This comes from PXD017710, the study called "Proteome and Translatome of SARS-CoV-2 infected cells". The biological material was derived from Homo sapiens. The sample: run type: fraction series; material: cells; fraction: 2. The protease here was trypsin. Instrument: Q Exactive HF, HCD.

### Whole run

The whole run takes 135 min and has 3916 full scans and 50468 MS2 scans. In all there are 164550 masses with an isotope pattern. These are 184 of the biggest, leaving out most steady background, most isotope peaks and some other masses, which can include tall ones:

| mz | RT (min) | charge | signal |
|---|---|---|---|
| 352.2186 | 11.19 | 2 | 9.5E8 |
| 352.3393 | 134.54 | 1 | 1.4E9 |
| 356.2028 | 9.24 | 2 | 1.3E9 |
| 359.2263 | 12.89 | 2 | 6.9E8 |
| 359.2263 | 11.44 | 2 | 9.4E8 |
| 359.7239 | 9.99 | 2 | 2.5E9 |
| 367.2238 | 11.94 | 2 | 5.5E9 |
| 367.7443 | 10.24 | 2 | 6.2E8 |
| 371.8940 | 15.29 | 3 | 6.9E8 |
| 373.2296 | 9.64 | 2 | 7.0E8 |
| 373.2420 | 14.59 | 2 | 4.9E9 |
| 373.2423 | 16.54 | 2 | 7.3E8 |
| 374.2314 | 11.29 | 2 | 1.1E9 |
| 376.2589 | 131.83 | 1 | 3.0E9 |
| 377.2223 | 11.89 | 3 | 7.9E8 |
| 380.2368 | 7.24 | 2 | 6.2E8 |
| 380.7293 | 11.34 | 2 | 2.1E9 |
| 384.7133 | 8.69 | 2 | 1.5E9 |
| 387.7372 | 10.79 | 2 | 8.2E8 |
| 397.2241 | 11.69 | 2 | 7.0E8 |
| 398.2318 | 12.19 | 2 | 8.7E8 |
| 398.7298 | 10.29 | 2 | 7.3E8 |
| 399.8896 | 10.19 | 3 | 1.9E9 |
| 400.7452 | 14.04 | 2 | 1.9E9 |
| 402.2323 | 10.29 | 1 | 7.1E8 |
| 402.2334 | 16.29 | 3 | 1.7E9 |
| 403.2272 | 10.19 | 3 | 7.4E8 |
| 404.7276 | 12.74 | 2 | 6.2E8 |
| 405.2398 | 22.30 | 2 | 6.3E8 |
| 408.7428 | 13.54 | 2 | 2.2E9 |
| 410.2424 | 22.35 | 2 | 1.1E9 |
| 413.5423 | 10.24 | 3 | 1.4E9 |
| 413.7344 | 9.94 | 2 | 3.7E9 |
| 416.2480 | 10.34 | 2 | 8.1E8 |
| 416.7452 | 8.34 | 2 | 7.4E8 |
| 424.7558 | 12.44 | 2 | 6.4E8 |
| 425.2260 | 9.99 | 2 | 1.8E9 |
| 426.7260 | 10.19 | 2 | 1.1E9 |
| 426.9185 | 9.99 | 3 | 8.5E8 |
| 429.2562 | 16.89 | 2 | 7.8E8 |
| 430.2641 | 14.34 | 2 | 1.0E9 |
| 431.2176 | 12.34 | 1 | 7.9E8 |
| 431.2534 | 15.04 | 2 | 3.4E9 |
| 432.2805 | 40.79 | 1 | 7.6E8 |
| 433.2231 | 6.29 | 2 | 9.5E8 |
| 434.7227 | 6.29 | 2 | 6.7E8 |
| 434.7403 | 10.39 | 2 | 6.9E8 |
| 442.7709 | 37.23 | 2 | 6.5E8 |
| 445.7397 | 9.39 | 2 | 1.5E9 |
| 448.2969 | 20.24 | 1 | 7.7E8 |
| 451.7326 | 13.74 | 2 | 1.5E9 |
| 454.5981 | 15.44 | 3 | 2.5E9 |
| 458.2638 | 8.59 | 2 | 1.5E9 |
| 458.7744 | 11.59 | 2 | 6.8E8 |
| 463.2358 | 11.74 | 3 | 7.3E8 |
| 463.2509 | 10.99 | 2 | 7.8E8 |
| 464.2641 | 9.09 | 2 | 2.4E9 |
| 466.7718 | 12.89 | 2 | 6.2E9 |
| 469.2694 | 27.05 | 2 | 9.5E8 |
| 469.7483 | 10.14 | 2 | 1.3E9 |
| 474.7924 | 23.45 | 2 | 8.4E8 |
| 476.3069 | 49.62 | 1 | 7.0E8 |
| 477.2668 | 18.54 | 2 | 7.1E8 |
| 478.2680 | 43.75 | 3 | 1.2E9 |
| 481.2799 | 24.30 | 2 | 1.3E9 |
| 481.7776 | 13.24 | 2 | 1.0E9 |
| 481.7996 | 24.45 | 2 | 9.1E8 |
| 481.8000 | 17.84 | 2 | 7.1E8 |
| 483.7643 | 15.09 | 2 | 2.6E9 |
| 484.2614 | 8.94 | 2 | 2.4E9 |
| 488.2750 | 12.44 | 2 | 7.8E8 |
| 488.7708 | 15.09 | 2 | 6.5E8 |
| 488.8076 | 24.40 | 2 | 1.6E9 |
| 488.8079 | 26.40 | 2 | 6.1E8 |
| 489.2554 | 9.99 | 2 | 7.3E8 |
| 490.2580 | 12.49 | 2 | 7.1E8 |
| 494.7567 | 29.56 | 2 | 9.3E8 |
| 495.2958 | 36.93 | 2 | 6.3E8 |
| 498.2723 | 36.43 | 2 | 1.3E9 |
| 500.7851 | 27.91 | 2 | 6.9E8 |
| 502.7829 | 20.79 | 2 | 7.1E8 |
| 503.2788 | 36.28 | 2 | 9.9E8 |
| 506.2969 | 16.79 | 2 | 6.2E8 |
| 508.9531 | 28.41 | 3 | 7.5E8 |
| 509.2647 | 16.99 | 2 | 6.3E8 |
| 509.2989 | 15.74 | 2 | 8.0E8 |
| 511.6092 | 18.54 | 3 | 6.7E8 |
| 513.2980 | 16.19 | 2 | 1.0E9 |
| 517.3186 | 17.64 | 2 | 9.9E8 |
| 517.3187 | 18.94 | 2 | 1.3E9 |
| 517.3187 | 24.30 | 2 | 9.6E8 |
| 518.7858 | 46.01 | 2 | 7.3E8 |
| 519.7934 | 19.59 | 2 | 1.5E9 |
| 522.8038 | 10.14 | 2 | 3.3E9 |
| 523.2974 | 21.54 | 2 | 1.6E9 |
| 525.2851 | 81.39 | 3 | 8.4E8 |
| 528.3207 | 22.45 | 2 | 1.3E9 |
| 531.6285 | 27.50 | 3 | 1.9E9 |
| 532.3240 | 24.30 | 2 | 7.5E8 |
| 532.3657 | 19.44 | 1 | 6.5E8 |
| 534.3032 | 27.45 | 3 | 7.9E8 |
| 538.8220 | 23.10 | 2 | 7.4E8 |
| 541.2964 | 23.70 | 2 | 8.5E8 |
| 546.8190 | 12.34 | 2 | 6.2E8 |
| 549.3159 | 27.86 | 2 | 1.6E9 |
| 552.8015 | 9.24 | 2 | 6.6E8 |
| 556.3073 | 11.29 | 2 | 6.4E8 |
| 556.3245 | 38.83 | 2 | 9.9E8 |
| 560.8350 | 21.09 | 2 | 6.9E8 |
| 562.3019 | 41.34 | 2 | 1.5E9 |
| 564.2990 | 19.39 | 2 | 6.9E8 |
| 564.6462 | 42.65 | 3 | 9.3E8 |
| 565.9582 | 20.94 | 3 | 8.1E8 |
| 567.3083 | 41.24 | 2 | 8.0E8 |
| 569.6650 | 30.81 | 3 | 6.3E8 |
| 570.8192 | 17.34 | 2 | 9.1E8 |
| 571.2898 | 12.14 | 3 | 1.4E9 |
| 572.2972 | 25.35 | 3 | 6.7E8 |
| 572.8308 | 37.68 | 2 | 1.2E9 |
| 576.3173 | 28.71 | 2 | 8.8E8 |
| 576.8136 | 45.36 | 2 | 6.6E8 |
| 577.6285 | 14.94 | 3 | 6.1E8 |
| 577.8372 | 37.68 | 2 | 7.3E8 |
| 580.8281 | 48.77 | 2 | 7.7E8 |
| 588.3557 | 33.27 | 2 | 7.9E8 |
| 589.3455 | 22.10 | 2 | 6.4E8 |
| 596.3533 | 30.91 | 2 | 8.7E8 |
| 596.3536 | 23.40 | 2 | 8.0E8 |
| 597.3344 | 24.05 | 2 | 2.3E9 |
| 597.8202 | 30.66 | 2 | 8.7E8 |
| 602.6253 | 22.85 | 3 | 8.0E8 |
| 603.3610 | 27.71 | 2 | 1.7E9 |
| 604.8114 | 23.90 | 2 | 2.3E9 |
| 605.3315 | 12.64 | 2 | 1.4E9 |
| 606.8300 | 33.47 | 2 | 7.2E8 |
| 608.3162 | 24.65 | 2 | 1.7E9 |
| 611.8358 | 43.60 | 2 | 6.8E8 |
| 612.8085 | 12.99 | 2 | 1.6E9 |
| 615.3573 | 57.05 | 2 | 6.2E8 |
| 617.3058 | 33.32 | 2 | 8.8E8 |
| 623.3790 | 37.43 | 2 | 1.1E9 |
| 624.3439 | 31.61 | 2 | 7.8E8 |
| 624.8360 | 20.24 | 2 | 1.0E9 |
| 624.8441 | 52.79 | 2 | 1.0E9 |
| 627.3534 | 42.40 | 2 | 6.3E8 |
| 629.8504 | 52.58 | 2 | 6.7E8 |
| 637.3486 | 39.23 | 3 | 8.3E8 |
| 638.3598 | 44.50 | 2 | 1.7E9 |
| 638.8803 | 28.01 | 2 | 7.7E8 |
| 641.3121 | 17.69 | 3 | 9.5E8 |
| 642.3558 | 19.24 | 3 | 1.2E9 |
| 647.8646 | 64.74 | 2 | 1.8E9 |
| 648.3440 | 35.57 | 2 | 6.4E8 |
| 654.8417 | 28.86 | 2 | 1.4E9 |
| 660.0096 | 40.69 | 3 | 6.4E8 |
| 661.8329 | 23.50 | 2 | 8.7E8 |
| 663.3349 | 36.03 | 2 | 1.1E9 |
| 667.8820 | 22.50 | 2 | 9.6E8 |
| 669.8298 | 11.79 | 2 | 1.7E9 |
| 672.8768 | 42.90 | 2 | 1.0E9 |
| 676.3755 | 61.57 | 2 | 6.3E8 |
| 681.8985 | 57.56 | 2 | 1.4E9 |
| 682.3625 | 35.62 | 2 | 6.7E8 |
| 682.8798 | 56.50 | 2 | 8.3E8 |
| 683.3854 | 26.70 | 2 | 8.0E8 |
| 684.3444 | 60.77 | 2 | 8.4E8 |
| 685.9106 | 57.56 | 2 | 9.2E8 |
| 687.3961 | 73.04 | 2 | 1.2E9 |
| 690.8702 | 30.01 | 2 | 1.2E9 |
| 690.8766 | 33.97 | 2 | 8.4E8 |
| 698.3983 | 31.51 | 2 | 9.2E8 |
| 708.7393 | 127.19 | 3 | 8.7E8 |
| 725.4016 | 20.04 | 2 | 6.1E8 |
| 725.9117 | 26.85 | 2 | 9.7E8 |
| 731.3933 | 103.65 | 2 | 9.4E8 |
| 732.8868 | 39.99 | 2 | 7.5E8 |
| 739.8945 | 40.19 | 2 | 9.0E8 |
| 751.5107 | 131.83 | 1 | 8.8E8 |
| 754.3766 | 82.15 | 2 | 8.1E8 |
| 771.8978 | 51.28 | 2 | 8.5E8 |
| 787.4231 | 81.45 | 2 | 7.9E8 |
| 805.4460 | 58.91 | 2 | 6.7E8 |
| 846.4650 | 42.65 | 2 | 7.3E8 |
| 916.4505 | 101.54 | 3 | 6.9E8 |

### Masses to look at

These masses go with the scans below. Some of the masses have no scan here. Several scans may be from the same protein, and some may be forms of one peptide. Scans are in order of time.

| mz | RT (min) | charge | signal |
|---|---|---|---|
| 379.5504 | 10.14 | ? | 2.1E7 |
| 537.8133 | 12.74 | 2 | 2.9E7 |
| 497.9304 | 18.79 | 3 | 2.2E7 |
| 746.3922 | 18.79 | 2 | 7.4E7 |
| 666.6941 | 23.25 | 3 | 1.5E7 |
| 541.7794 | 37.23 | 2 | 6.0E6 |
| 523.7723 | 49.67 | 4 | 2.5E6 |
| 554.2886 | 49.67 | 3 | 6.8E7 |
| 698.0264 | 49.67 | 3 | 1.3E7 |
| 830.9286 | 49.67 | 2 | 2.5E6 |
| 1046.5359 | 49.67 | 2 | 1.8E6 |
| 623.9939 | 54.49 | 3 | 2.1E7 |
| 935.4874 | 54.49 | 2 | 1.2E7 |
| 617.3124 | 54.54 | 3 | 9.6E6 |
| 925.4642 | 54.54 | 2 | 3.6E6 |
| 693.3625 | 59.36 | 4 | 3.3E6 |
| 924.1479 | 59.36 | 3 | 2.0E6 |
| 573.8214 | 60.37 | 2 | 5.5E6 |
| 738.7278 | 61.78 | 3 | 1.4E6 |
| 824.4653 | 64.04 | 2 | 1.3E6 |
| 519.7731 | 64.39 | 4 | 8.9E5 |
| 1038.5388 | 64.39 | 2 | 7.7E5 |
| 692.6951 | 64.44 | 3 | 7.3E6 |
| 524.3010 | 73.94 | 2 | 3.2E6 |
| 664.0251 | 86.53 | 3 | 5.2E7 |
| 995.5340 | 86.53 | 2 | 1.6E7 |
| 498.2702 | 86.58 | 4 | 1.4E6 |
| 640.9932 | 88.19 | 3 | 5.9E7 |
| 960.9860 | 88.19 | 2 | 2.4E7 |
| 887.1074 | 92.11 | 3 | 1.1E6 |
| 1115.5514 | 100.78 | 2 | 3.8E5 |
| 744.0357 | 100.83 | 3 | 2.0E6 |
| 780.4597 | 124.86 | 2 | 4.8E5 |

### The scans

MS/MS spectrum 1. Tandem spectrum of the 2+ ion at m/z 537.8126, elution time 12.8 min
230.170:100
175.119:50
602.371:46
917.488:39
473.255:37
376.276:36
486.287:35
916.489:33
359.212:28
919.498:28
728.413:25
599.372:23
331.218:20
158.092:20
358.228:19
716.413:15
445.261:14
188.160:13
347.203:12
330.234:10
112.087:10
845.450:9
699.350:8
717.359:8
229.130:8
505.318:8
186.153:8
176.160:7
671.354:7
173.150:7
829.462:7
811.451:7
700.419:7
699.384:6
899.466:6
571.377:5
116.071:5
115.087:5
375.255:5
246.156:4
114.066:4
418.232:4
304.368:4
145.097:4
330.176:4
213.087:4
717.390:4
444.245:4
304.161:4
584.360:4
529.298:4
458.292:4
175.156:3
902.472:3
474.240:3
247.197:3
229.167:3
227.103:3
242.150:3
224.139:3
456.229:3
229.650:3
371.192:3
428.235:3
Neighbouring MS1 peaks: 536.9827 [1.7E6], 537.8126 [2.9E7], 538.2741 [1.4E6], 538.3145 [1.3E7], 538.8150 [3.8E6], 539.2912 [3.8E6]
Suggested sequence: [TMT6plex]-QQLETAR - 0.90
Fragment annotation: 112.087 is imm. R-NH3, 158.092 is y1-NH3, 175.119 is y1, 229.130 is y2-NH3, 230.170 is whole tag, 246.156 is y2, 330.176 is y3-NH3, 330.234 is a1, 347.203 is y3, 358.228 is b1, 371.192 is int(QLE), 458.292 is a2, 486.287 is b2, 529.298 is prec-NH3(2+), 571.377 is a3, 599.372 is b3, 699.384 is y6-H2O, 700.419 is a4, 717.390 is y6, 728.413 is b4, 811.451 is b5-H2O, 829.462 is b5

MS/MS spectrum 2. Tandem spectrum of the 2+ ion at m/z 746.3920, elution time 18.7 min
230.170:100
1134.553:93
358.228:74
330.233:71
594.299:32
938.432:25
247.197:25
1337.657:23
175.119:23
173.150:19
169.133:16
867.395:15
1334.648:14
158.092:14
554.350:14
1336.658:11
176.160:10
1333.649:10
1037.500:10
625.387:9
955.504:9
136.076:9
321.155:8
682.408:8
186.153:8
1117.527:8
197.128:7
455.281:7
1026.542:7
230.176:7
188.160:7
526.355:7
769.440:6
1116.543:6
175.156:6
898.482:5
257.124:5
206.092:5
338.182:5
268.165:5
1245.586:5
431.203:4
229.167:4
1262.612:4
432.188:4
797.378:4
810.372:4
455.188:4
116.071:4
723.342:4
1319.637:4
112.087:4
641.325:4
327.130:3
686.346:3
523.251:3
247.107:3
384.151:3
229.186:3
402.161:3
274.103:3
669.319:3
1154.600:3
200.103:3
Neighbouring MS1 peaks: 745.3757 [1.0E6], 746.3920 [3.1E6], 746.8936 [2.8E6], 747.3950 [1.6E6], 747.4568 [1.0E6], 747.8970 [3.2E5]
Suggested sequence: [TMT6plex]-QPVAGSEGAQYR - 0.99
Fragment annotation: 112.087 is imm. R-NH3, 136.076 is imm. Y, 158.092 is y1-NH3, 169.133 is int(PV-CO), 175.119 is y1, 197.128 is int(PV), 200.103 is int(AQ), 230.170 is whole tag, 257.124 is int(GAQ), 268.165 is int(PVA), 274.103 is int(GSE), 321.155 is y2-NH3, 330.233 is a1, 338.182 is y2, 358.228 is b1, 455.281 is b2, 526.355 is a3, 554.350 is b3, 594.299 is y5, 625.387 is b4, 682.408 is b5, 723.342 is y6, 769.440 is b6, 810.372 is y7, 867.395 is y8, 898.482 is b7, 938.432 is y9, 955.504 is b8, 1026.542 is b9, 1037.500 is y10, 1116.543 is y11-H2O, 1117.527 is y11-NH3, 1134.553 is y11, 1154.600 is b10

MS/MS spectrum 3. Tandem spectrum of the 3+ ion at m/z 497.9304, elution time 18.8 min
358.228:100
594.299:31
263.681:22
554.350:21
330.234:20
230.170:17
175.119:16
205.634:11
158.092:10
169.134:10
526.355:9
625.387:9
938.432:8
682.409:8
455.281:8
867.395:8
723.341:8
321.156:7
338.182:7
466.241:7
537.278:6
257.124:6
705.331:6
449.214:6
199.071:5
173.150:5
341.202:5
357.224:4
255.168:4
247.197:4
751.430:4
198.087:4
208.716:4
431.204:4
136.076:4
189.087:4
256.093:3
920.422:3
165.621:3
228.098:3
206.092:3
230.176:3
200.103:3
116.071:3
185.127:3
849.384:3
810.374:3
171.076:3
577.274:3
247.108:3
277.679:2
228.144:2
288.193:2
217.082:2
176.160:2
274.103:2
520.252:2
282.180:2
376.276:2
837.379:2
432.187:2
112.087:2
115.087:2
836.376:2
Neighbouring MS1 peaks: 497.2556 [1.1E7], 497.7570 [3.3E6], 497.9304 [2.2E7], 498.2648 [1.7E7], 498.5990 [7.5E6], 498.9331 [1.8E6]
The same neutral mass as scan 2, in a different charge state and at about the same time. The peaks in common include that scan's b5, y1, y2, y5, y6, y7, y8 and y9.
Suggested sequence: [TMT6plex]-QPVAGSEGAQYR - 0.99
Fragment annotation: 112.087 is imm. R-NH3, 136.076 is imm. Y, 158.092 is y1-NH3, 175.119 is y1, 189.087 is int(SE-CO), 199.071 is int(SE-H2O), 200.103 is int(AQ), 217.082 is int(SE), 230.170 is whole tag, 256.093 is int(GSE-H2O), 257.124 is int(GAQ), 274.103 is int(GSE), 321.156 is y2-NH3, 330.234 is a1, 338.182 is y2, 358.228 is b1, 449.214 is y3-NH3, 455.281 is b2, 466.241 is y3, 520.252 is y4-NH3, 526.355 is a3, 537.278 is y4, 554.350 is b3, 577.274 is y5-NH3, 594.299 is y5, 625.387 is b4, 682.409 is b5, 705.331 is y6-H2O, 723.341 is y6, 751.430 is b6-H2O, 810.374 is y7, 849.384 is y8-H2O, 867.395 is y8, 920.422 is y9-H2O, 938.432 is y9

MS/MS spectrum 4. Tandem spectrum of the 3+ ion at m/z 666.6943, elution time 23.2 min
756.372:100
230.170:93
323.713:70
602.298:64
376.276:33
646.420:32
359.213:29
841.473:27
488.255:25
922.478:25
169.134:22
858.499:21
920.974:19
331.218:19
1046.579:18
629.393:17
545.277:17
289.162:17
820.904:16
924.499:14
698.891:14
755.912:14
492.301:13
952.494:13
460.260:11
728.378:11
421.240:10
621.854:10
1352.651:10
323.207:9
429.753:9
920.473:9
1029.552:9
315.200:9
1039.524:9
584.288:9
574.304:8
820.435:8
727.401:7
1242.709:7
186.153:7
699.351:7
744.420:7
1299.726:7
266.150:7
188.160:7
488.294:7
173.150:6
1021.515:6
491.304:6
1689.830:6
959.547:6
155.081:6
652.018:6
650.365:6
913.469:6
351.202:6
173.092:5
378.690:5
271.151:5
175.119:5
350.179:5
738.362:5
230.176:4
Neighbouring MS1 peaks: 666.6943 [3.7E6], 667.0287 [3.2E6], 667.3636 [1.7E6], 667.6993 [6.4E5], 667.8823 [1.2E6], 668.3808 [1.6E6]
Suggested sequence: [TMT6plex]-EEGGPGPVSTPDNRK[TMT6plex] - 0.99
Fragment annotation: 155.081 is int(GP), 230.170 is whole tag, 271.151 is int(NR), 315.200 is y3-NH3(2+), 323.713 is y3(2+), 331.218 is a1, 351.202 is int(PGPV), 359.213 is b1, 376.276 is y1, 421.240 is y5-NH3(2+), 429.753 is y5(2+), 460.260 is a2, 488.255 is b2, 545.277 is b3, 574.304 is a4, 584.288 is b4-H2O, 602.298 is b4, 621.854 is y9(2+), 629.393 is y3-NH3, 646.420 is y3, 650.365 is y10(2+), 698.891 is y11(2+), 699.351 is b5, 727.401 is y12(2+), 728.378 is a6, 738.362 is b6-H2O, 744.420 is y4-NH3, 755.912 is y13(2+), 756.372 is b6, 820.435 is y14(2+), 841.473 is y5-NH3, 858.499 is y5, 924.499 is a8, 952.494 is b8, 959.547 is y6, 1021.515 is b9-H2O, 1029.552 is y7-NH3, 1039.524 is b9, 1046.579 is y7, 1242.709 is y9, 1299.726 is y10, 1352.651 is b12

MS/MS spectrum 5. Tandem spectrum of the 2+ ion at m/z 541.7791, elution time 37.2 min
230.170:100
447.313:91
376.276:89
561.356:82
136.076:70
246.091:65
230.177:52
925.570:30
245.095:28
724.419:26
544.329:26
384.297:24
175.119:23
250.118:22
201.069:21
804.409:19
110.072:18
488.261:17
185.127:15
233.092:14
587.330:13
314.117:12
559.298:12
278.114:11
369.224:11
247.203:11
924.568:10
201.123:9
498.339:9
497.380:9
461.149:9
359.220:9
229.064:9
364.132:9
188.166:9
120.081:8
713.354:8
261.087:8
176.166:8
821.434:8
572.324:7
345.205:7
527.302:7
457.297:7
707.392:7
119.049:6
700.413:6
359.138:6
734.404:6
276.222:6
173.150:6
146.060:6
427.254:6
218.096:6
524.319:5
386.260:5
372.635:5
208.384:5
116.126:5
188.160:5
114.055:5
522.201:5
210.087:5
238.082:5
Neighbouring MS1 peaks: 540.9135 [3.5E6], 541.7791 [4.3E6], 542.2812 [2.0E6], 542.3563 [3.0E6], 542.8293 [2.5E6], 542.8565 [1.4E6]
Suggested sequence: [Acetyl]-AMNYNAK[TMT6plex] - 0.99
Fragment annotation: 114.055 is b1, 136.076 is imm. Y, 230.170 is whole tag, 245.095 is b2, 359.138 is b3, 376.276 is y1, 447.313 is y2, 522.201 is b4, 544.329 is y3-NH3, 561.356 is y3, 707.392 is y4-NH3, 724.419 is y4, 821.434 is y5-NH3

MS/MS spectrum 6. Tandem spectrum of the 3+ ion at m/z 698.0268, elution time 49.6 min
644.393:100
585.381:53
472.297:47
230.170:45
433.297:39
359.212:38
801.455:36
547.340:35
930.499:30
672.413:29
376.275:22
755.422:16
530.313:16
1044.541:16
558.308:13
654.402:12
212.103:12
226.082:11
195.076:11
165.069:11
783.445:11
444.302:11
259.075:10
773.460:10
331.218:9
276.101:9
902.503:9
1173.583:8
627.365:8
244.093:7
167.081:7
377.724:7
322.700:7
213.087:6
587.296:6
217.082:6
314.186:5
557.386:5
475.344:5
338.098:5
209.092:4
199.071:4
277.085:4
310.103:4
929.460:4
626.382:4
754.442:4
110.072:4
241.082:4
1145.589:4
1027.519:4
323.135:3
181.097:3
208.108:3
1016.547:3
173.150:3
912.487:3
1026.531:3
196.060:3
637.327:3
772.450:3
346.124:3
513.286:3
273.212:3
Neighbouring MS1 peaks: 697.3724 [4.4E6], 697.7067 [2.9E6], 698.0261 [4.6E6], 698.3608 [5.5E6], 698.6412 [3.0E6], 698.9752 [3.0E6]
Suggested sequence: [TMT6plex]-EILSEENEM[Oxidation]QPNGK[TMT6plex] - 0.99
Fragment annotation: 199.071 is int(SE-H2O), 212.103 is int(PN), 217.082 is int(SE), 226.082 is int(EN-H2O), 230.170 is whole tag, 244.093 is int(EN), 259.075 is int(EM[Oxidation]-H2O), 276.101 is int(M[Oxidation]Q), 277.085 is int(EM[Oxidation]), 314.186 is y4-NH3(2+), 322.700 is y4(2+), 331.218 is a1, 346.124 is int(SEE), 359.212 is b1, 376.275 is y1, 433.297 is y2, 444.302 is a2, 472.297 is b2, 530.313 is y3-NH3, 547.340 is y3, 557.386 is a3, 585.381 is b3, 626.382 is y4-H2O, 627.365 is y4-NH3, 644.393 is y4, 654.402 is b4-H2O, 672.413 is b4, 755.422 is y5-NH3, 772.450 is y5, 773.460 is a5, 783.445 is b5-H2O, 801.455 is b5, 902.503 is a6, 912.487 is b6-H2O, 930.499 is b6, 1016.547 is a7, 1026.531 is b7-H2O, 1027.519 is b7-NH3, 1044.541 is b7, 1145.589 is a8, 1173.583 is b8

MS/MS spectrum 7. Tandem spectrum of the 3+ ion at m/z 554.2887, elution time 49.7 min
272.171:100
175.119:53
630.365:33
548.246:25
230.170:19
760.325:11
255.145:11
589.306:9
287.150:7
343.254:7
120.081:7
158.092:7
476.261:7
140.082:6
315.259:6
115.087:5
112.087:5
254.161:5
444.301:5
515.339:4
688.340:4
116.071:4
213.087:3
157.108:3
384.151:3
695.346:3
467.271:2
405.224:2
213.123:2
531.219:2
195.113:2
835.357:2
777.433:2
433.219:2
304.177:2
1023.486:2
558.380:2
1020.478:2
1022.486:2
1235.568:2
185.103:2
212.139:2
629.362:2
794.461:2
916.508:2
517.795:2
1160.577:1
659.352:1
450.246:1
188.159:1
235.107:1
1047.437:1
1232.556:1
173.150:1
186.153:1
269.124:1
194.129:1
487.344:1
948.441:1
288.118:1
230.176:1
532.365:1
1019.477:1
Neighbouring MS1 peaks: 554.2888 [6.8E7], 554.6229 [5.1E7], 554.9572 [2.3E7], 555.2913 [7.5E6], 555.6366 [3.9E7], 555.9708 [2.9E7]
Suggested sequence: [TMT6plex]-LTADFREDPDPR - 0.99
Fragment annotation: 112.087 is imm. R-NH3, 120.081 is imm. F, 157.108 is y1-H2O, 158.092 is y1-NH3, 175.119 is y1, 213.087 is int(DP), 230.170 is whole tag, 254.161 is y2-H2O, 255.145 is y2-NH3, 272.171 is y2, 288.118 is int(TAD), 304.177 is int(FR), 315.259 is a1, 343.254 is b1, 433.219 is int(FRE), 444.301 is b2, 467.271 is b6(2+), 487.344 is a3, 515.339 is b3, 548.246 is int(DFRE), 589.306 is b8(2+), 630.365 is b4, 695.346 is b10(2+), 777.433 is b5, 916.508 is b6-NH3, 1160.577 is b8-NH3

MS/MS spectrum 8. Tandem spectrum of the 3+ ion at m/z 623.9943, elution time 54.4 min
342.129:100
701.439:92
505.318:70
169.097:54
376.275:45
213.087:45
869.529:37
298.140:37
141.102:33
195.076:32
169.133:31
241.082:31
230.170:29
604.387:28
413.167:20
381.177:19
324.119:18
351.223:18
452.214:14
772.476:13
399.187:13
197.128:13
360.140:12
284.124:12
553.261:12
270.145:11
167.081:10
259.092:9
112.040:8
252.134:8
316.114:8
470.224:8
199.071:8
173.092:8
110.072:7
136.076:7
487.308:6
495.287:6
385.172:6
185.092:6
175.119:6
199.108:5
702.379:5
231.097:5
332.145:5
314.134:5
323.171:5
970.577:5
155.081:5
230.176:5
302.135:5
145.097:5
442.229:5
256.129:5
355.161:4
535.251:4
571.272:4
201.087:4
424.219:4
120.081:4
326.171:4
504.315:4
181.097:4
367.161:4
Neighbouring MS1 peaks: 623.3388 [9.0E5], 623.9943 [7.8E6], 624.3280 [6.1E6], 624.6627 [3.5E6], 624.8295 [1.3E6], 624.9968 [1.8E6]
Suggested sequence: [Acetyl]-SETAPAETATPAPVEK[TMT6plex] - 0.99
Fragment annotation: 141.102 is int(AP-CO), 145.097 is int(TA-CO), 155.081 is int(TA-H2O), 169.097 is int(AP), 169.133 is int(PV-CO), 173.092 is int(TA), 181.097 is int(TP-H2O), 197.128 is int(PV), 199.108 is int(TP), 201.087 is int(AE), 230.170 is whole tag, 231.097 is a2, 241.082 is b2-H2O, 252.134 is int(TAP-H2O), 259.092 is b2, 270.145 is int(TAP), 284.124 is int(ETA-H2O), 298.140 is int(PAE), 302.135 is int(ETA), 326.171 is int(PVE), 332.145 is a3, 342.129 is b3-H2O, 351.223 is y4(2+), 360.140 is b3, 376.275 is y1, 399.187 is int(ETAP), 413.167 is b4-H2O, 470.224 is int(PAETA), 487.308 is y2-H2O, 505.318 is y2, 571.272 is int(PAETAT), 604.387 is y3, 701.439 is y4, 772.476 is y5, 869.529 is y6, 970.577 is y7

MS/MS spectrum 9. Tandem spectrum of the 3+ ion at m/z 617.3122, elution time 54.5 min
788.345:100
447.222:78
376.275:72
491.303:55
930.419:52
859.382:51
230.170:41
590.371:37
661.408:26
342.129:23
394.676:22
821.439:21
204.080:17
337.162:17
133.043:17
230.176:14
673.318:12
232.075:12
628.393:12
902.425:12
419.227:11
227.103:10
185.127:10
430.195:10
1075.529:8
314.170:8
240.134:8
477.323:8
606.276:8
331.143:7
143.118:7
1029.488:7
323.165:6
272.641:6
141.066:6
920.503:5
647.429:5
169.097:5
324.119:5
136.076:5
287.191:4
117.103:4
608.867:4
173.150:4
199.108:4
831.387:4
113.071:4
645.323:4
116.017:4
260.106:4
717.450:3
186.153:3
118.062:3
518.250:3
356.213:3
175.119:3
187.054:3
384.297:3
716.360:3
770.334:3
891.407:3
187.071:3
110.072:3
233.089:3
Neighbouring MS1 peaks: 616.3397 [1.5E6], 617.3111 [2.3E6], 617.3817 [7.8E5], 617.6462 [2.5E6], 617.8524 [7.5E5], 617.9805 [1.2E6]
Suggested sequence: [TMT6plex]-GC[Carbamidomethyl]PEDAAVC[Carbamidomethyl]AVDK[TMT6plex] - 0.99
Fragment annotation: 133.043 is imm. C(cam), 187.071 is int(DA), 199.108 is int(PE-CO), 204.080 is int(C[Carbamidomethyl]A-CO), 227.103 is int(PE), 230.170 is whole tag, 232.075 is int(C[Carbamidomethyl]A), 260.106 is int(VC[Carbamidomethyl]), 287.191 is b1, 324.119 is int(PED-H2O), 331.143 is int(AVC[Carbamidomethyl]), 342.129 is int(PED), 376.275 is y1, 419.227 is a2, 447.222 is b2, 491.303 is y2, 590.371 is y3, 645.323 is a4, 661.408 is y4, 673.318 is b4, 770.334 is b5-H2O, 788.345 is b5, 821.439 is y5, 831.387 is a6, 859.382 is b6, 902.425 is a7, 920.503 is y6, 930.419 is b7, 1029.488 is b8

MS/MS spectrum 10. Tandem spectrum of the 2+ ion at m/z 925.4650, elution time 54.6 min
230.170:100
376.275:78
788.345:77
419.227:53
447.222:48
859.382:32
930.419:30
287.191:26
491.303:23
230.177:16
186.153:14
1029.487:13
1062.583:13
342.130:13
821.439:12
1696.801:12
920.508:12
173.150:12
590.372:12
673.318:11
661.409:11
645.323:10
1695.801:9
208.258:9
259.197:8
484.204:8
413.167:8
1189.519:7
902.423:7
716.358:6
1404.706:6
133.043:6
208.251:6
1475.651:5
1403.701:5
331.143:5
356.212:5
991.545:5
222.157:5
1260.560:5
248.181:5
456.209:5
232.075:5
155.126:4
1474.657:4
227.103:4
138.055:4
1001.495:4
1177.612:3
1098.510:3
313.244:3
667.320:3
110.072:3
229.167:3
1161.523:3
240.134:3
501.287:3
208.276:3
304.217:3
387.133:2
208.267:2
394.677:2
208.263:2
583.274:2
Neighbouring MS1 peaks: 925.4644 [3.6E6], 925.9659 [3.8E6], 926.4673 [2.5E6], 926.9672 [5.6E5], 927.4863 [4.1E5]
The same neutral mass as scan 9, in a different charge state and at about the same time. Shared peaks include that scan's b7, b8, y1, y2, y3, y4, y5 and y6.
Suggested sequence: [TMT6plex]-GC[Carbamidomethyl]PEDAAVC[Carbamidomethyl]AVDK[TMT6plex] - 0.99
Fragment annotation: 133.043 is imm. C(cam), 227.103 is int(PE), 230.170 is whole tag, 232.075 is int(C[Carbamidomethyl]A), 259.197 is a1, 287.191 is b1, 331.143 is int(AVC[Carbamidomethyl]), 342.130 is int(PED), 376.275 is y1, 387.133 is int(C[Carbamidomethyl]PE), 413.167 is int(PEDA), 419.227 is a2, 447.222 is b2, 484.204 is int(PEDAA), 491.303 is y2, 583.274 is int(PEDAAV), 590.372 is y3, 645.323 is y10-NH3(2+), 661.409 is y4, 673.318 is b4, 788.345 is b5, 821.439 is y5, 859.382 is b6, 902.423 is a7, 920.508 is y6, 930.419 is b7, 991.545 is y7, 1001.495 is a8, 1029.487 is b8, 1062.583 is y8, 1161.523 is a9, 1177.612 is y9, 1189.519 is b9, 1260.560 is b10, 1403.701 is y11, 1404.706 is y11+i, 1474.657 is b12, 1475.651 is b12+i

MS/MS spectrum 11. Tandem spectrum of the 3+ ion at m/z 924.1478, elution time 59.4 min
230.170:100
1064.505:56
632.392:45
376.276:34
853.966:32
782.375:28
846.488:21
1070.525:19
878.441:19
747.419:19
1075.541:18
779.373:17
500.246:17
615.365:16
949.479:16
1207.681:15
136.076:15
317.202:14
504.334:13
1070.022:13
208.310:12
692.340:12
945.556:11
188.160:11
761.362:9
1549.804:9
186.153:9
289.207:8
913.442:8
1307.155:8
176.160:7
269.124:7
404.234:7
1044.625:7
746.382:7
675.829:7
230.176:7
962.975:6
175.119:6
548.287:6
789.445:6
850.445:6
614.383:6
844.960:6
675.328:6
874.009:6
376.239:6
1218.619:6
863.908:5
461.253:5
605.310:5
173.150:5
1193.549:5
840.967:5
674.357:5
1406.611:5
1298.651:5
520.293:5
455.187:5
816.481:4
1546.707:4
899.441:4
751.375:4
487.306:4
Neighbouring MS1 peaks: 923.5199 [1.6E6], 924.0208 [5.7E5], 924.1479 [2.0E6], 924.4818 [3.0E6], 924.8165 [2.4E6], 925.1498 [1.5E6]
Suggested sequence: [TMT6plex]-SSGSGSSVADERVDYVVVDQQK[TMT6plex] - 0.99
Fragment annotation: 136.076 is imm. Y, 230.170 is whole tag, 289.207 is a1, 317.202 is b1, 376.239 is a2, 376.276 is y1, 404.234 is b2, 461.253 is b3, 487.306 is y2-NH3, 500.246 is int(DERV), 504.334 is y2, 520.293 is a4, 548.287 is b4, 605.310 is b5, 614.383 is y3-H2O, 615.365 is y3-NH3, 632.392 is y3, 675.328 is b12(2+), 675.829 is b12(2+)+i, 692.340 is b6, 747.419 is y4, 751.375 is a7, 761.362 is b7-H2O, 779.373 is b7, 782.375 is b14(2+), 789.445 is y11(2+), 844.960 is y12-H2O(2+), 846.488 is y5, 850.445 is a8, 853.966 is y12(2+), 863.908 is b15(2+), 878.441 is b8, 913.442 is b16(2+), 945.556 is y6, 949.479 is b9, 962.975 is b17(2+), 1044.625 is y7, 1064.505 is b10, 1070.022 is b19(2+), 1070.525 is b19(2+)+i, 1193.549 is b11, 1207.681 is y8, 1218.619 is y21-H2O(2+), 1546.707 is b14-NH3

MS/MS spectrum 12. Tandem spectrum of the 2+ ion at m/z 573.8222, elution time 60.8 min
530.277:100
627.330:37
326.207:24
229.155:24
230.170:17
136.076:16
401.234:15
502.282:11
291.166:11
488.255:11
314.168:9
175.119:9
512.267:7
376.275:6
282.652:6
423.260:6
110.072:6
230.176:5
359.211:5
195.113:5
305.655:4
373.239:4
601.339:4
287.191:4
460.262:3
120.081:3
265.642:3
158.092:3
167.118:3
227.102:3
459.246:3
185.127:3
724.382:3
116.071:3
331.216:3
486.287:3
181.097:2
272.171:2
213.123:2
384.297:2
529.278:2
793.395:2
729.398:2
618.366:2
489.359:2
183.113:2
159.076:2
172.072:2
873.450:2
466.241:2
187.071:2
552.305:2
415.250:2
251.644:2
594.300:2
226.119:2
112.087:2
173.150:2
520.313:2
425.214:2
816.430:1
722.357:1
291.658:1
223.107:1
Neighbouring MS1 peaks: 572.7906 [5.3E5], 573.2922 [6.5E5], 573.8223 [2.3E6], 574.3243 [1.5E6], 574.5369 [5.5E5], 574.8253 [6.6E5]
Suggested sequence: [TMT6plex]-GNEPPPPPL - 0.99
Fragment annotation: 167.118 is int(PP-CO), 195.113 is int(PP), 227.102 is int(EP), 229.155 is y2, 230.170 is whole tag, 287.191 is b1, 326.207 is y3, 373.239 is a2, 401.234 is b2, 423.260 is y4, 502.282 is a3, 512.267 is b3-H2O, 520.313 is y5, 530.277 is b3, 627.330 is b4, 724.382 is b5

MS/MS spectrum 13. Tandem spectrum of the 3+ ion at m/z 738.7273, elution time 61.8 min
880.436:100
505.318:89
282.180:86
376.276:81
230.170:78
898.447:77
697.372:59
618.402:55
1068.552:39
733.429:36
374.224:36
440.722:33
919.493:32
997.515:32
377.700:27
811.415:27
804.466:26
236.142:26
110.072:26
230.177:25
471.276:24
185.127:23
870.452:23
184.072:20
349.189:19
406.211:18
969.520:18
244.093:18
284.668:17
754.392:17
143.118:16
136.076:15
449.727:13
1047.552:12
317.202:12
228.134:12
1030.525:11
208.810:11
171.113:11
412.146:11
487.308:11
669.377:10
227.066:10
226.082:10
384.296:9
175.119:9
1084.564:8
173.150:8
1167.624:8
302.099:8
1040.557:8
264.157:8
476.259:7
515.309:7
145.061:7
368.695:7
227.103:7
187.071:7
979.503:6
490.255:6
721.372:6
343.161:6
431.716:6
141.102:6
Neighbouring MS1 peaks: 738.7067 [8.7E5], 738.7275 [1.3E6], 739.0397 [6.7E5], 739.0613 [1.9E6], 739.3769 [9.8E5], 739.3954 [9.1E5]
Suggested sequence: [TMT6plex]-SGPPEGGSVAVQDADIEK[TMT6plex] - 0.99
Fragment annotation: 143.118 is int(VA-CO), 145.061 is int(GS), 171.113 is int(VA), 187.071 is int(EG), 227.103 is int(PE), 228.134 is int(VQ), 230.170 is whole tag, 244.093 is int(QD), 302.099 is int(DAD), 317.202 is b1, 343.161 is int(VQD), 374.224 is b2, 376.276 is y1, 471.276 is b3, 487.308 is y2-H2O, 505.318 is y2, 618.402 is y3, 669.377 is a5, 697.372 is b5, 733.429 is y4, 754.392 is b6, 804.466 is y5, 811.415 is b7, 870.452 is a8, 880.436 is b8-H2O, 898.447 is b8, 919.493 is y6, 969.520 is a9, 979.503 is b9-H2O, 997.515 is b9, 1030.525 is y7-NH3, 1040.557 is a10, 1047.552 is y7, 1068.552 is b10, 1167.624 is b11

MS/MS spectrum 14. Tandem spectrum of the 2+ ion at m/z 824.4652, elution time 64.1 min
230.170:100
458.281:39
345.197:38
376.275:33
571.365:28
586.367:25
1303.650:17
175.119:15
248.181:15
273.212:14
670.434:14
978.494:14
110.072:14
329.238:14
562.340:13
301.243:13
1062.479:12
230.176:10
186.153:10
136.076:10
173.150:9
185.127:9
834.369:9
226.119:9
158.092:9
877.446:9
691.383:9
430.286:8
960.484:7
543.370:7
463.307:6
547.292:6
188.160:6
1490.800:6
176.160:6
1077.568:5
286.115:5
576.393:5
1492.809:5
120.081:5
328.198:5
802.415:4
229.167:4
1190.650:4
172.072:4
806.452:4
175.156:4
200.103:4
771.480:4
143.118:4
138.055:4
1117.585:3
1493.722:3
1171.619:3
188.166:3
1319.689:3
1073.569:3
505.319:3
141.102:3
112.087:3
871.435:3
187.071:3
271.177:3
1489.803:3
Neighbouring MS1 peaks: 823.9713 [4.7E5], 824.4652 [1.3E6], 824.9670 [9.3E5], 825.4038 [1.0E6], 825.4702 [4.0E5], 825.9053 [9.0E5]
Suggested sequence: [TMT6plex]-VELVTGEEGEK[TMT6plex] - 0.99
Fragment annotation: 230.170 is whole tag, 301.243 is a1, 329.238 is b1, 376.275 is y1, 430.286 is a2, 458.281 is b2, 505.319 is y2, 543.370 is a3, 562.340 is y3, 571.365 is b3, 670.434 is b4, 691.383 is y4, 771.480 is b5, 802.415 is y5-H2O, 877.446 is y6, 960.484 is y7-H2O, 978.494 is y7, 1077.568 is y8, 1190.650 is y9, 1319.689 is y10

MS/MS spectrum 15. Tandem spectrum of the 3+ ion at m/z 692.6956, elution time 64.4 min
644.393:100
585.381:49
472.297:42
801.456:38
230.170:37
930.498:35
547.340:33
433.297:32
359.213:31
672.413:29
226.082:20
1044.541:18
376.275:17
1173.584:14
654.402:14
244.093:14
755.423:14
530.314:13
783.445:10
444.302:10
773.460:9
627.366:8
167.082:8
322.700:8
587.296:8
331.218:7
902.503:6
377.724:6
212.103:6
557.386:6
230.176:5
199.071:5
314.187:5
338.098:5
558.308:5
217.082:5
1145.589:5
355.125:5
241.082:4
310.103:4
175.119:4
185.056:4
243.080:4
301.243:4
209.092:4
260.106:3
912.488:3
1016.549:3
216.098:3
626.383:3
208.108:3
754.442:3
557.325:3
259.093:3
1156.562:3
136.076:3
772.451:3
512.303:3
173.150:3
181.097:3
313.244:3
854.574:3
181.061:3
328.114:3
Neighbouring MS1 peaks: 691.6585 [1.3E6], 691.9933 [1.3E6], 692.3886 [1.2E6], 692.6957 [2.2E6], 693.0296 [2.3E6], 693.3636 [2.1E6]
Relative to scan 6, the neutral mass is about 15.99 Da lighter. Recurring here: that scan's b7, b8, y1, y2, y3, y4, y4(2+) and y5.
Suggested sequence: [TMT6plex]-EILSEENEMQPNGK[TMT6plex] - 0.99
Fragment annotation: 199.071 is int(SE-H2O), 212.103 is int(PN), 216.098 is int(EN-CO), 217.082 is int(SE), 226.082 is int(EN-H2O), 230.170 is whole tag, 241.082 is int(EE-H2O), 244.093 is int(EN), 259.093 is int(EE), 260.106 is int(MQ), 314.187 is y4-NH3(2+), 322.700 is y4(2+), 331.218 is a1, 359.213 is b1, 376.275 is y1, 433.297 is y2, 444.302 is a2, 472.297 is b2, 530.314 is y3-NH3, 547.340 is y3, 557.386 is a3, 585.381 is b3, 626.383 is y4-H2O, 627.366 is y4-NH3, 644.393 is y4, 654.402 is b4-H2O, 672.413 is b4, 755.423 is y5-NH3, 772.451 is y5, 773.460 is a5, 783.445 is b5-H2O, 801.456 is b5, 902.503 is a6, 912.488 is b6-H2O, 930.498 is b6, 1016.549 is a7, 1044.541 is b7, 1145.589 is a8, 1156.562 is b8-NH3, 1173.584 is b8

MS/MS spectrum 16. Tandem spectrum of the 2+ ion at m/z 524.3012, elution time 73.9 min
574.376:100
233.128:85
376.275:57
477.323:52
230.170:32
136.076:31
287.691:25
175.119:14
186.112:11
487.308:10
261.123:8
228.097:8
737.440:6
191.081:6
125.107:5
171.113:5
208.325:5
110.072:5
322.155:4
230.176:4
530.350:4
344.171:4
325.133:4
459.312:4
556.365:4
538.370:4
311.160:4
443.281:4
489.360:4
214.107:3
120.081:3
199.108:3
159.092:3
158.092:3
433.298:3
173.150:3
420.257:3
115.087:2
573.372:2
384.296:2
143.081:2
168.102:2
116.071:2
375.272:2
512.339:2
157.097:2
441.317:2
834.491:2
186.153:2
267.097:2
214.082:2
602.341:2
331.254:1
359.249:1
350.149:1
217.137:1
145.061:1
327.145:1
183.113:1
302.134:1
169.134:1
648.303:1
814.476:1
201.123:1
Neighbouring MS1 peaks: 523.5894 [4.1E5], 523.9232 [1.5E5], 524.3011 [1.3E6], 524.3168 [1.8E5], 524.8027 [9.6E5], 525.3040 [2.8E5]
Suggested sequence: no peptide assigned

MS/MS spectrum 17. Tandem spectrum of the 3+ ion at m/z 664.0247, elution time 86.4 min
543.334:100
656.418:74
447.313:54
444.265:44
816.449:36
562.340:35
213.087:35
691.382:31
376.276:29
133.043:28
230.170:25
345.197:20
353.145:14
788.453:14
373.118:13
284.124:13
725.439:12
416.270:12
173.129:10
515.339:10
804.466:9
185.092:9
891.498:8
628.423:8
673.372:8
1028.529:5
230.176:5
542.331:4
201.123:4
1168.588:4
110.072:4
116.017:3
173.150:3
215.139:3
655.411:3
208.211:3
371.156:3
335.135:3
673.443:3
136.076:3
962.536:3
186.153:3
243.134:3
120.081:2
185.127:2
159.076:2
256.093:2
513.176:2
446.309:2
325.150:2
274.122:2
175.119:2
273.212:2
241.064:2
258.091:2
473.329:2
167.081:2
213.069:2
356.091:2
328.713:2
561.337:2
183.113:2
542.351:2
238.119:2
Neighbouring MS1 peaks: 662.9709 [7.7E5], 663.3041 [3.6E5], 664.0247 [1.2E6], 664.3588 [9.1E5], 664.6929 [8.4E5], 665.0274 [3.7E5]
Suggested sequence: [TMT6plex]-DVVIC[Carbamidomethyl]PDASLEDAK[TMT6plex] - 0.99
Fragment annotation: 133.043 is imm. C(cam), 159.076 is int(AS), 173.129 is int(SL-CO), 183.113 is int(SL-H2O), 185.092 is int(PD-CO), 201.123 is int(SL), 213.087 is int(PD), 215.139 is int(LE-CO), 230.170 is whole tag, 243.134 is int(LE), 258.091 is int(C[Carbamidomethyl]P), 274.122 is int(IC[Carbamidomethyl]), 284.124 is int(PDA), 345.197 is b1, 371.156 is int(PDAS), 373.118 is int(C[Carbamidomethyl]PD), 376.276 is y1, 416.270 is a2, 444.265 is b2, 447.313 is y2, 515.339 is a3, 543.334 is b3, 562.340 is y3, 628.423 is a4, 656.418 is b4, 673.372 is y4-H2O, 691.382 is y4, 788.453 is a5, 804.466 is y5, 816.449 is b5, 891.498 is y6, 962.536 is y7, 1028.529 is b7, 1168.588 is b9-H2O

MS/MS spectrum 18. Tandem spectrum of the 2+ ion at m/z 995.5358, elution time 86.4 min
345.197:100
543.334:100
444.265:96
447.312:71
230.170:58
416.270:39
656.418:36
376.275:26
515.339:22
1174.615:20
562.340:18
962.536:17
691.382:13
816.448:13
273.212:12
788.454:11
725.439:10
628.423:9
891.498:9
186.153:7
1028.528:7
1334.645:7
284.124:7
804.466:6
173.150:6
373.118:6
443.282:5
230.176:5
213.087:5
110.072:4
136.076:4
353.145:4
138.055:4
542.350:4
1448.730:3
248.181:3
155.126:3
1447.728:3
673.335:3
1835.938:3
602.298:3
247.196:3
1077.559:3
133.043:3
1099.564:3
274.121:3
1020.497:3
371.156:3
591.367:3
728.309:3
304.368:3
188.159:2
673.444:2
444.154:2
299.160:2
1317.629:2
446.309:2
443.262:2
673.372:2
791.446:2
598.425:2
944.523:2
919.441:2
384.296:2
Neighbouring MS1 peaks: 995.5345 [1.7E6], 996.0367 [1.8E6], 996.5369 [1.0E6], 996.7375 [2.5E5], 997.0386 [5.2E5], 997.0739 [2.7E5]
The same neutral mass as scan 17, in a different charge state and at about the same time. Recurring here: scan 17's b7, y1, y2, y3, y4, y5, y6 and y7.
Suggested sequence: [TMT6plex]-DVVIC[Carbamidomethyl]PDASLEDAK[TMT6plex] - 0.99
Fragment annotation: 133.043 is imm. C(cam), 213.087 is int(PD), 230.170 is whole tag, 274.121 is int(IC[Carbamidomethyl]), 284.124 is int(PDA), 345.197 is b1, 371.156 is int(PDAS), 373.118 is int(C[Carbamidomethyl]PD), 376.275 is y1, 416.270 is a2, 444.154 is int(C[Carbamidomethyl]PDA), 444.265 is b2, 447.312 is y2, 515.339 is a3, 543.334 is b3, 562.340 is y3, 628.423 is a4, 656.418 is b4, 673.372 is y4-H2O, 691.382 is y4, 788.454 is a5, 804.466 is y5, 816.448 is b5, 891.498 is y6, 944.523 is y7-H2O, 962.536 is y7, 1028.528 is b7, 1077.559 is y8, 1099.564 is b8, 1174.615 is y9, 1317.629 is y10-NH3, 1334.645 is y10, 1447.728 is y11, 1448.730 is y11+i

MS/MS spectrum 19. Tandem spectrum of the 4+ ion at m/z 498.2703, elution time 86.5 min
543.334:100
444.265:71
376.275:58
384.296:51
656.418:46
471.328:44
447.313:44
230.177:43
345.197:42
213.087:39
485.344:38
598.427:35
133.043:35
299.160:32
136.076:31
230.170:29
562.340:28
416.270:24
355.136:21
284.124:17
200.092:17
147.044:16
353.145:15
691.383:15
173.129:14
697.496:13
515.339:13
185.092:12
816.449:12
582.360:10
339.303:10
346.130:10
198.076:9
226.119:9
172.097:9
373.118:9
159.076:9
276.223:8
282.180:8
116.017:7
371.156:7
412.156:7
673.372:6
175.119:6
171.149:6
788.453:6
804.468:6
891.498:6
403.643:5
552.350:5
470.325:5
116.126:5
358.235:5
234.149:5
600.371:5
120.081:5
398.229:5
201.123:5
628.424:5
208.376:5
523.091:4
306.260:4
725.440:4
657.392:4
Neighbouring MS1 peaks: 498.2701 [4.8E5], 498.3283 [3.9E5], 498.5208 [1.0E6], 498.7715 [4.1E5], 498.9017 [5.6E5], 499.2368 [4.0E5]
The same neutral mass as scan 17, in a different charge state and at about the same time. The peaks in common include scan 17's b4, b5, y1, y2, y3, y4, y5 and y6.
Suggested sequence: [TMT6plex]-DVVIC[Carbamidomethyl]PDASLEDAK[TMT6plex] - 0.99
Fragment annotation: 133.043 is imm. C(cam), 230.170 is whole tag, 284.124 is int(PDA), 345.197 is b1, 371.156 is int(PDAS), 373.118 is int(C[Carbamidomethyl]PD), 376.275 is y1, 416.270 is a2, 444.265 is b2, 447.313 is y2, 515.339 is a3, 543.334 is b3, 562.340 is y3, 628.424 is a4, 656.418 is b4, 673.372 is y4-H2O, 691.383 is y4, 788.453 is a5, 804.468 is y5, 816.449 is b5, 891.498 is y6

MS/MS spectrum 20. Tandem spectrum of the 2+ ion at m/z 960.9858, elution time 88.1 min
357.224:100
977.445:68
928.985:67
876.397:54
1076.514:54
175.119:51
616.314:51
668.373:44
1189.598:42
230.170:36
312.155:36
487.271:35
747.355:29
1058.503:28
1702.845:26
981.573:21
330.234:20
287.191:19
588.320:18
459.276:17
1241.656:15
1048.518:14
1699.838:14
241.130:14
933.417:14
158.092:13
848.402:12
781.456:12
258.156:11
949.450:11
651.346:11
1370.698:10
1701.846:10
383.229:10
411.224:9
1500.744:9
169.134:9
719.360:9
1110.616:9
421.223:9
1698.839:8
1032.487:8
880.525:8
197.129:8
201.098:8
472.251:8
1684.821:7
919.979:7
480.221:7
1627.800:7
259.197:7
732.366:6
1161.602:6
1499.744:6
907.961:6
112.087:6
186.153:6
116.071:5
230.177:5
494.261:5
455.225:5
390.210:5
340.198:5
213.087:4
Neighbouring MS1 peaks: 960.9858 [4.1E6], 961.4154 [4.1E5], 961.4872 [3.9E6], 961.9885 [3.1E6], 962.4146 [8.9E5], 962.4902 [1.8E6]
Suggested sequence: [TMT6plex]-GAEEMETVIPVDVM[Oxidation]R - 0.99
Fragment annotation: 112.087 is imm. R-NH3, 158.092 is y1-NH3, 169.134 is int(PV-CO), 175.119 is y1, 197.129 is int(PV), 230.170 is whole tag, 258.156 is y2-CH4SO, 259.197 is a1, 287.191 is b1, 312.155 is int(PVD), 330.234 is a2, 357.224 is y3-CH4SO, 411.224 is int(PVDV), 421.223 is y3, 459.276 is a3, 472.251 is y4-CH4SO, 487.271 is b3, 588.320 is a4, 616.314 is b4, 668.373 is y6-CH4SO, 719.360 is a5, 732.366 is y6, 747.355 is b5, 781.456 is y7-CH4SO, 848.402 is a6, 876.397 is b6, 880.525 is y8-CH4SO, 928.985 is prec-CH4SO(2+), 949.450 is a7, 977.445 is b7, 981.573 is y9-CH4SO, 1048.518 is a8, 1058.503 is b8-H2O, 1076.514 is b8, 1110.616 is y10-CH4SO, 1161.602 is a9, 1189.598 is b9, 1241.656 is y11-CH4SO, 1370.698 is y12-CH4SO, 1499.744 is y13-CH4SO, 1500.744 is b12

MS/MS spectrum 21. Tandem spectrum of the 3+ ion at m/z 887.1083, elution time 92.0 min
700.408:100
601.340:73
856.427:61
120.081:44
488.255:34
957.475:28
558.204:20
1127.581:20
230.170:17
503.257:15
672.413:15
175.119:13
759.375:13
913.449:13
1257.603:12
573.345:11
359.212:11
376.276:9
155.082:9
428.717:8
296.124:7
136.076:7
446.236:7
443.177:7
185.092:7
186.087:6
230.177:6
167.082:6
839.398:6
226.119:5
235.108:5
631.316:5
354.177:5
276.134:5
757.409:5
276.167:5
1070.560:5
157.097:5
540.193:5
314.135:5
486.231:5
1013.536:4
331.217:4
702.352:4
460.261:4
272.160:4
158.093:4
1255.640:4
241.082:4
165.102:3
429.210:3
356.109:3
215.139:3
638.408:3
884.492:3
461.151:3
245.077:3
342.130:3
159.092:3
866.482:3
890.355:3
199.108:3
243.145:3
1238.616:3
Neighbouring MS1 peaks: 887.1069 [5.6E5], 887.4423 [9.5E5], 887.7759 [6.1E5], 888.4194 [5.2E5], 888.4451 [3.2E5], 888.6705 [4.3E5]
Suggested sequence: [TMT6plex]-EELVPSEEDFQGITPGAQGPSSR - 0.99
Fragment annotation: 120.081 is imm. F, 155.082 is int(PG), 157.097 is int(PS-CO), 158.093 is y1-NH3, 167.082 is int(PS-H2O), 175.119 is y1, 185.092 is int(PS), 186.087 is int(QG), 199.108 is int(TP), 215.139 is int(IT), 226.119 is int(PGA), 230.170 is whole tag, 245.077 is int(ED), 272.160 is int(GIT), 276.134 is int(FQ), 296.124 is int(PSE-H2O), 314.135 is int(PSE), 331.217 is a1, 354.177 is int(PGAQ), 359.212 is b1, 428.717 is y9(2+), 429.210 is y4-NH3, 443.177 is int(PSEE), 446.236 is y4, 460.261 is a2, 461.151 is int(SEED), 486.231 is y5-NH3, 488.255 is b2, 503.257 is y5, 558.204 is int(PSEED), 573.345 is a3, 601.340 is b3, 631.316 is y6, 672.413 is a4, 700.408 is b4, 702.352 is y7, 759.375 is y8, 839.398 is y9-NH3, 856.427 is y9, 866.482 is b6-H2O, 884.492 is b6, 957.475 is y10, 1013.536 is b7, 1070.560 is y11, 1127.581 is y12, 1238.616 is y13-NH3, 1255.640 is y13, 1257.603 is b9

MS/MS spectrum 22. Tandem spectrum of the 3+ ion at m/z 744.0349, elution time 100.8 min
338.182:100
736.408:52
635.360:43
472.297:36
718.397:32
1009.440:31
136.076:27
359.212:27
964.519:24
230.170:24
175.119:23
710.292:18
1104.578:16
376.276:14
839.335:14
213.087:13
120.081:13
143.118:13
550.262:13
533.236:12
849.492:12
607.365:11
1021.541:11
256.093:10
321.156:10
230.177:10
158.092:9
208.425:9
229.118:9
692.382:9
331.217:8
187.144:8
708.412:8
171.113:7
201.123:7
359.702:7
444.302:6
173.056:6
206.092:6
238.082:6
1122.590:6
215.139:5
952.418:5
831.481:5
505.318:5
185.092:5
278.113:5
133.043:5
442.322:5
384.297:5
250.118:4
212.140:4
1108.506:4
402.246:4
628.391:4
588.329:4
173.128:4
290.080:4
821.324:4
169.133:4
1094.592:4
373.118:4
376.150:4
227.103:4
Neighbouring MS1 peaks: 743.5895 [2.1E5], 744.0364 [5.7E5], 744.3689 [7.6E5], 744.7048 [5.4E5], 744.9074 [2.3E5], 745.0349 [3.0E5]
Suggested sequence: [TMT6plex]-ELYTLDGTVGIEC[Carbamidomethyl]PDYR - 0.99
Fragment annotation: 133.043 is imm. C(cam), 136.076 is imm. Y, 143.118 is int(GI-CO), 158.092 is y1-NH3, 171.113 is int(GI), 173.056 is int(DG), 173.128 is int(TV-CO), 175.119 is y1, 185.092 is int(PD-CO), 187.144 is int(TL-CO), 201.123 is int(TV), 213.087 is int(PD), 215.139 is int(TL), 229.118 is int(LD), 230.170 is whole tag, 290.080 is int(EC[Carbamidomethyl]), 321.156 is y2-NH3, 331.217 is a1, 338.182 is y2, 359.212 is b1, 373.118 is int(C[Carbamidomethyl]PD), 376.150 is int(PDY), 444.302 is a2, 472.297 is b2, 533.236 is y4-NH3, 550.262 is y4, 607.365 is a3, 635.360 is b3, 708.412 is a4, 710.292 is y5, 718.397 is b4-H2O, 736.408 is b4, 821.324 is y6-H2O, 831.481 is b5-H2O, 839.335 is y6, 849.492 is b5, 952.418 is y7, 964.519 is b6, 1009.440 is y8, 1021.541 is b7, 1094.592 is a8, 1104.578 is b8-H2O, 1108.506 is y9, 1122.590 is b8

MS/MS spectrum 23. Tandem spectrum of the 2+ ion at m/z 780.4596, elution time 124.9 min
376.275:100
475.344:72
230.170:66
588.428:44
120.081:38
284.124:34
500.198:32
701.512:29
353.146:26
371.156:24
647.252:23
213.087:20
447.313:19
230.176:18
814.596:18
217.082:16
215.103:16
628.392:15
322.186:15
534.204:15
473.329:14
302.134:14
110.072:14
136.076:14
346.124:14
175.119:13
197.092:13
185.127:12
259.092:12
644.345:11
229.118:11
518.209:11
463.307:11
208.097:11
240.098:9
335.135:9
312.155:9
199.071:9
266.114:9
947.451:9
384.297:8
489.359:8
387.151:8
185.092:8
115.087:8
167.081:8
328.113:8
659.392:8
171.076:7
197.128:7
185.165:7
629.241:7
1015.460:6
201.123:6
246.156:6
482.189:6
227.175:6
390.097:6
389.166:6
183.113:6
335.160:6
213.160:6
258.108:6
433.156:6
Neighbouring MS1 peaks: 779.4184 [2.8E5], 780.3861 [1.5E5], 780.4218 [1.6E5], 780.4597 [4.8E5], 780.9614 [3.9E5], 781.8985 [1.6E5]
Suggested sequence: [Acetyl]-ATSSEEVLLIVK[TMT6plex] - 0.99
Fragment annotation: 185.165 is int(VL-CO), 197.092 is b2-H2O, 199.071 is int(SE-H2O), 201.123 is int(EV-CO), 213.160 is int(VL), 215.103 is b2, 217.082 is int(SE), 227.175 is int(LL), 229.118 is int(EV), 230.170 is whole tag, 259.092 is int(EE), 284.124 is b3-H2O, 302.134 is b3, 328.113 is int(SEE-H2O), 346.124 is int(SEE), 371.156 is b4-H2O, 376.275 is y1, 389.166 is b4, 433.156 is int(SSEE), 475.344 is y2, 500.198 is b5-H2O, 518.209 is b5, 588.428 is y3, 629.241 is b6-H2O, 647.252 is b6, 701.512 is y4, 814.596 is y5

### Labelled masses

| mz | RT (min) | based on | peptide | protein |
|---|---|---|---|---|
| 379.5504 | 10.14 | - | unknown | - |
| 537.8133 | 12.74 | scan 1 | [TMT6plex]-QQLETAR | KCMF1 |
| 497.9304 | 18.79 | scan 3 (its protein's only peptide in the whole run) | [TMT6plex]-QPVAGSEGAQYR | TES (rests on one peptide) |
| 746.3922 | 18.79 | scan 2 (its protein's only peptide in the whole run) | [TMT6plex]-QPVAGSEGAQYR | TES (rests on one peptide) |
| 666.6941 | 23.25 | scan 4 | [TMT6plex]-EEGGPGPVSTPDNRK[TMT6plex] | RNF40 |
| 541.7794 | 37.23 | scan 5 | [Acetyl]-AMNYNAK[TMT6plex] | TMEM30A |
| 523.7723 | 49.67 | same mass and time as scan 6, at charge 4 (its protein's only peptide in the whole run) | [TMT6plex]-EILSEENEM[Oxidation]QPNGK[TMT6plex] | ACSL4 (rests on one peptide) |
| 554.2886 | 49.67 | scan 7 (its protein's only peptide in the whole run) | [TMT6plex]-LTADFREDPDPR | GOT1 (rests on one peptide) |
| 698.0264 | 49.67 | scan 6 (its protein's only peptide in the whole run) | [TMT6plex]-EILSEENEM[Oxidation]QPNGK[TMT6plex] | ACSL4 (rests on one peptide) |
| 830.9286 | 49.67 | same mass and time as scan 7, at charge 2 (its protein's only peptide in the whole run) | [TMT6plex]-LTADFREDPDPR | GOT1 (rests on one peptide) |
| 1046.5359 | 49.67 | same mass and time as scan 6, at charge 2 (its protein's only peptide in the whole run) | [TMT6plex]-EILSEENEM[Oxidation]QPNGK[TMT6plex] | ACSL4 (rests on one peptide) |
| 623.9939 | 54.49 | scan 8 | [Acetyl]-SETAPAETATPAPVEK[TMT6plex] | H1-5 |
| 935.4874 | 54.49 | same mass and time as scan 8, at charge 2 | [Acetyl]-SETAPAETATPAPVEK[TMT6plex] | H1-5 |
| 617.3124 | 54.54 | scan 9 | [TMT6plex]-GC[Carbamidomethyl]PEDAAVC[Carbamidomethyl]AVDK[TMT6plex] | IGF2R |
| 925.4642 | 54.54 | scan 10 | [TMT6plex]-GC[Carbamidomethyl]PEDAAVC[Carbamidomethyl]AVDK[TMT6plex] | IGF2R |
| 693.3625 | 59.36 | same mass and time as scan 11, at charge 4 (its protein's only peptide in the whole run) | [TMT6plex]-SSGSGSSVADERVDYVVVDQQK[TMT6plex] | GAB1 (rests on one peptide) |
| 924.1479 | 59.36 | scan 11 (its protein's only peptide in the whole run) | [TMT6plex]-SSGSGSSVADERVDYVVVDQQK[TMT6plex] | GAB1 (rests on one peptide) |
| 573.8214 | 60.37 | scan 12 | [TMT6plex]-GNEPPPPPL | KCMF1 |
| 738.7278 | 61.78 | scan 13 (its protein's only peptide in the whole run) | [TMT6plex]-SGPPEGGSVAVQDADIEK[TMT6plex] | TCF20 (rests on one peptide) |
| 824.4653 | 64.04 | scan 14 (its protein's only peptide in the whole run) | [TMT6plex]-VELVTGEEGEK[TMT6plex] | RGPD5 (or a close relative) (rests on one peptide) |
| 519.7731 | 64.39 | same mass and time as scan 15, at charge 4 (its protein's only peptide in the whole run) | [TMT6plex]-EILSEENEMQPNGK[TMT6plex] | ACSL4 (rests on one peptide) |
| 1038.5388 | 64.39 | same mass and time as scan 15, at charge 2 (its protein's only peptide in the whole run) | [TMT6plex]-EILSEENEMQPNGK[TMT6plex] | ACSL4 (rests on one peptide) |
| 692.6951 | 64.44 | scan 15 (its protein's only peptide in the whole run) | [TMT6plex]-EILSEENEMQPNGK[TMT6plex] | ACSL4 (rests on one peptide) |
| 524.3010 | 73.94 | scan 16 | unknown | - |
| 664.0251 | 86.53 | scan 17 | [TMT6plex]-DVVIC[Carbamidomethyl]PDASLEDAK[TMT6plex] | PARK7 |
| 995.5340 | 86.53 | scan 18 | [TMT6plex]-DVVIC[Carbamidomethyl]PDASLEDAK[TMT6plex] | PARK7 |
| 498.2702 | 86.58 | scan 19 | [TMT6plex]-DVVIC[Carbamidomethyl]PDASLEDAK[TMT6plex] | PARK7 |
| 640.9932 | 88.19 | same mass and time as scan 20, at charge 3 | [TMT6plex]-GAEEMETVIPVDVM[Oxidation]R | PARK7 |
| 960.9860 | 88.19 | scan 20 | [TMT6plex]-GAEEMETVIPVDVM[Oxidation]R | PARK7 |
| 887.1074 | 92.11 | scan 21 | [TMT6plex]-EELVPSEEDFQGITPGAQGPSSR | RNF40 |
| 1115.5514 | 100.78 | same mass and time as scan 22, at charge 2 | [TMT6plex]-ELYTLDGTVGIEC[Carbamidomethyl]PDYR | FASTKD5 |
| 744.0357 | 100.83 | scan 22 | [TMT6plex]-ELYTLDGTVGIEC[Carbamidomethyl]PDYR | FASTKD5 |
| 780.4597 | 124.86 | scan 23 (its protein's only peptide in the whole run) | [Acetyl]-ATSSEEVLLIVK[TMT6plex] | GTF2H1 (rests on one peptide) |

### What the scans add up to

- Scans 1 and 12: 2 peptides of E3 ubiquitin-protein ligase KCMF1 (KCMF1, Q9P0J7). These scans cover residues 246-252 and 373-381 of its 381 residues.
- Scans 4 and 21: 2 peptides of E3 ubiquitin-protein ligase BRE1B (RNF40, O75150). These scans cover residues 548-562 and 580-602 of its 1001 residues.
- Scans 17, 18, 19 and 20: 2 peptides of Parkinson disease protein 7 (PARK7, Q99497). These scans cover residues 13-27 and 49-62 of its 189 residues.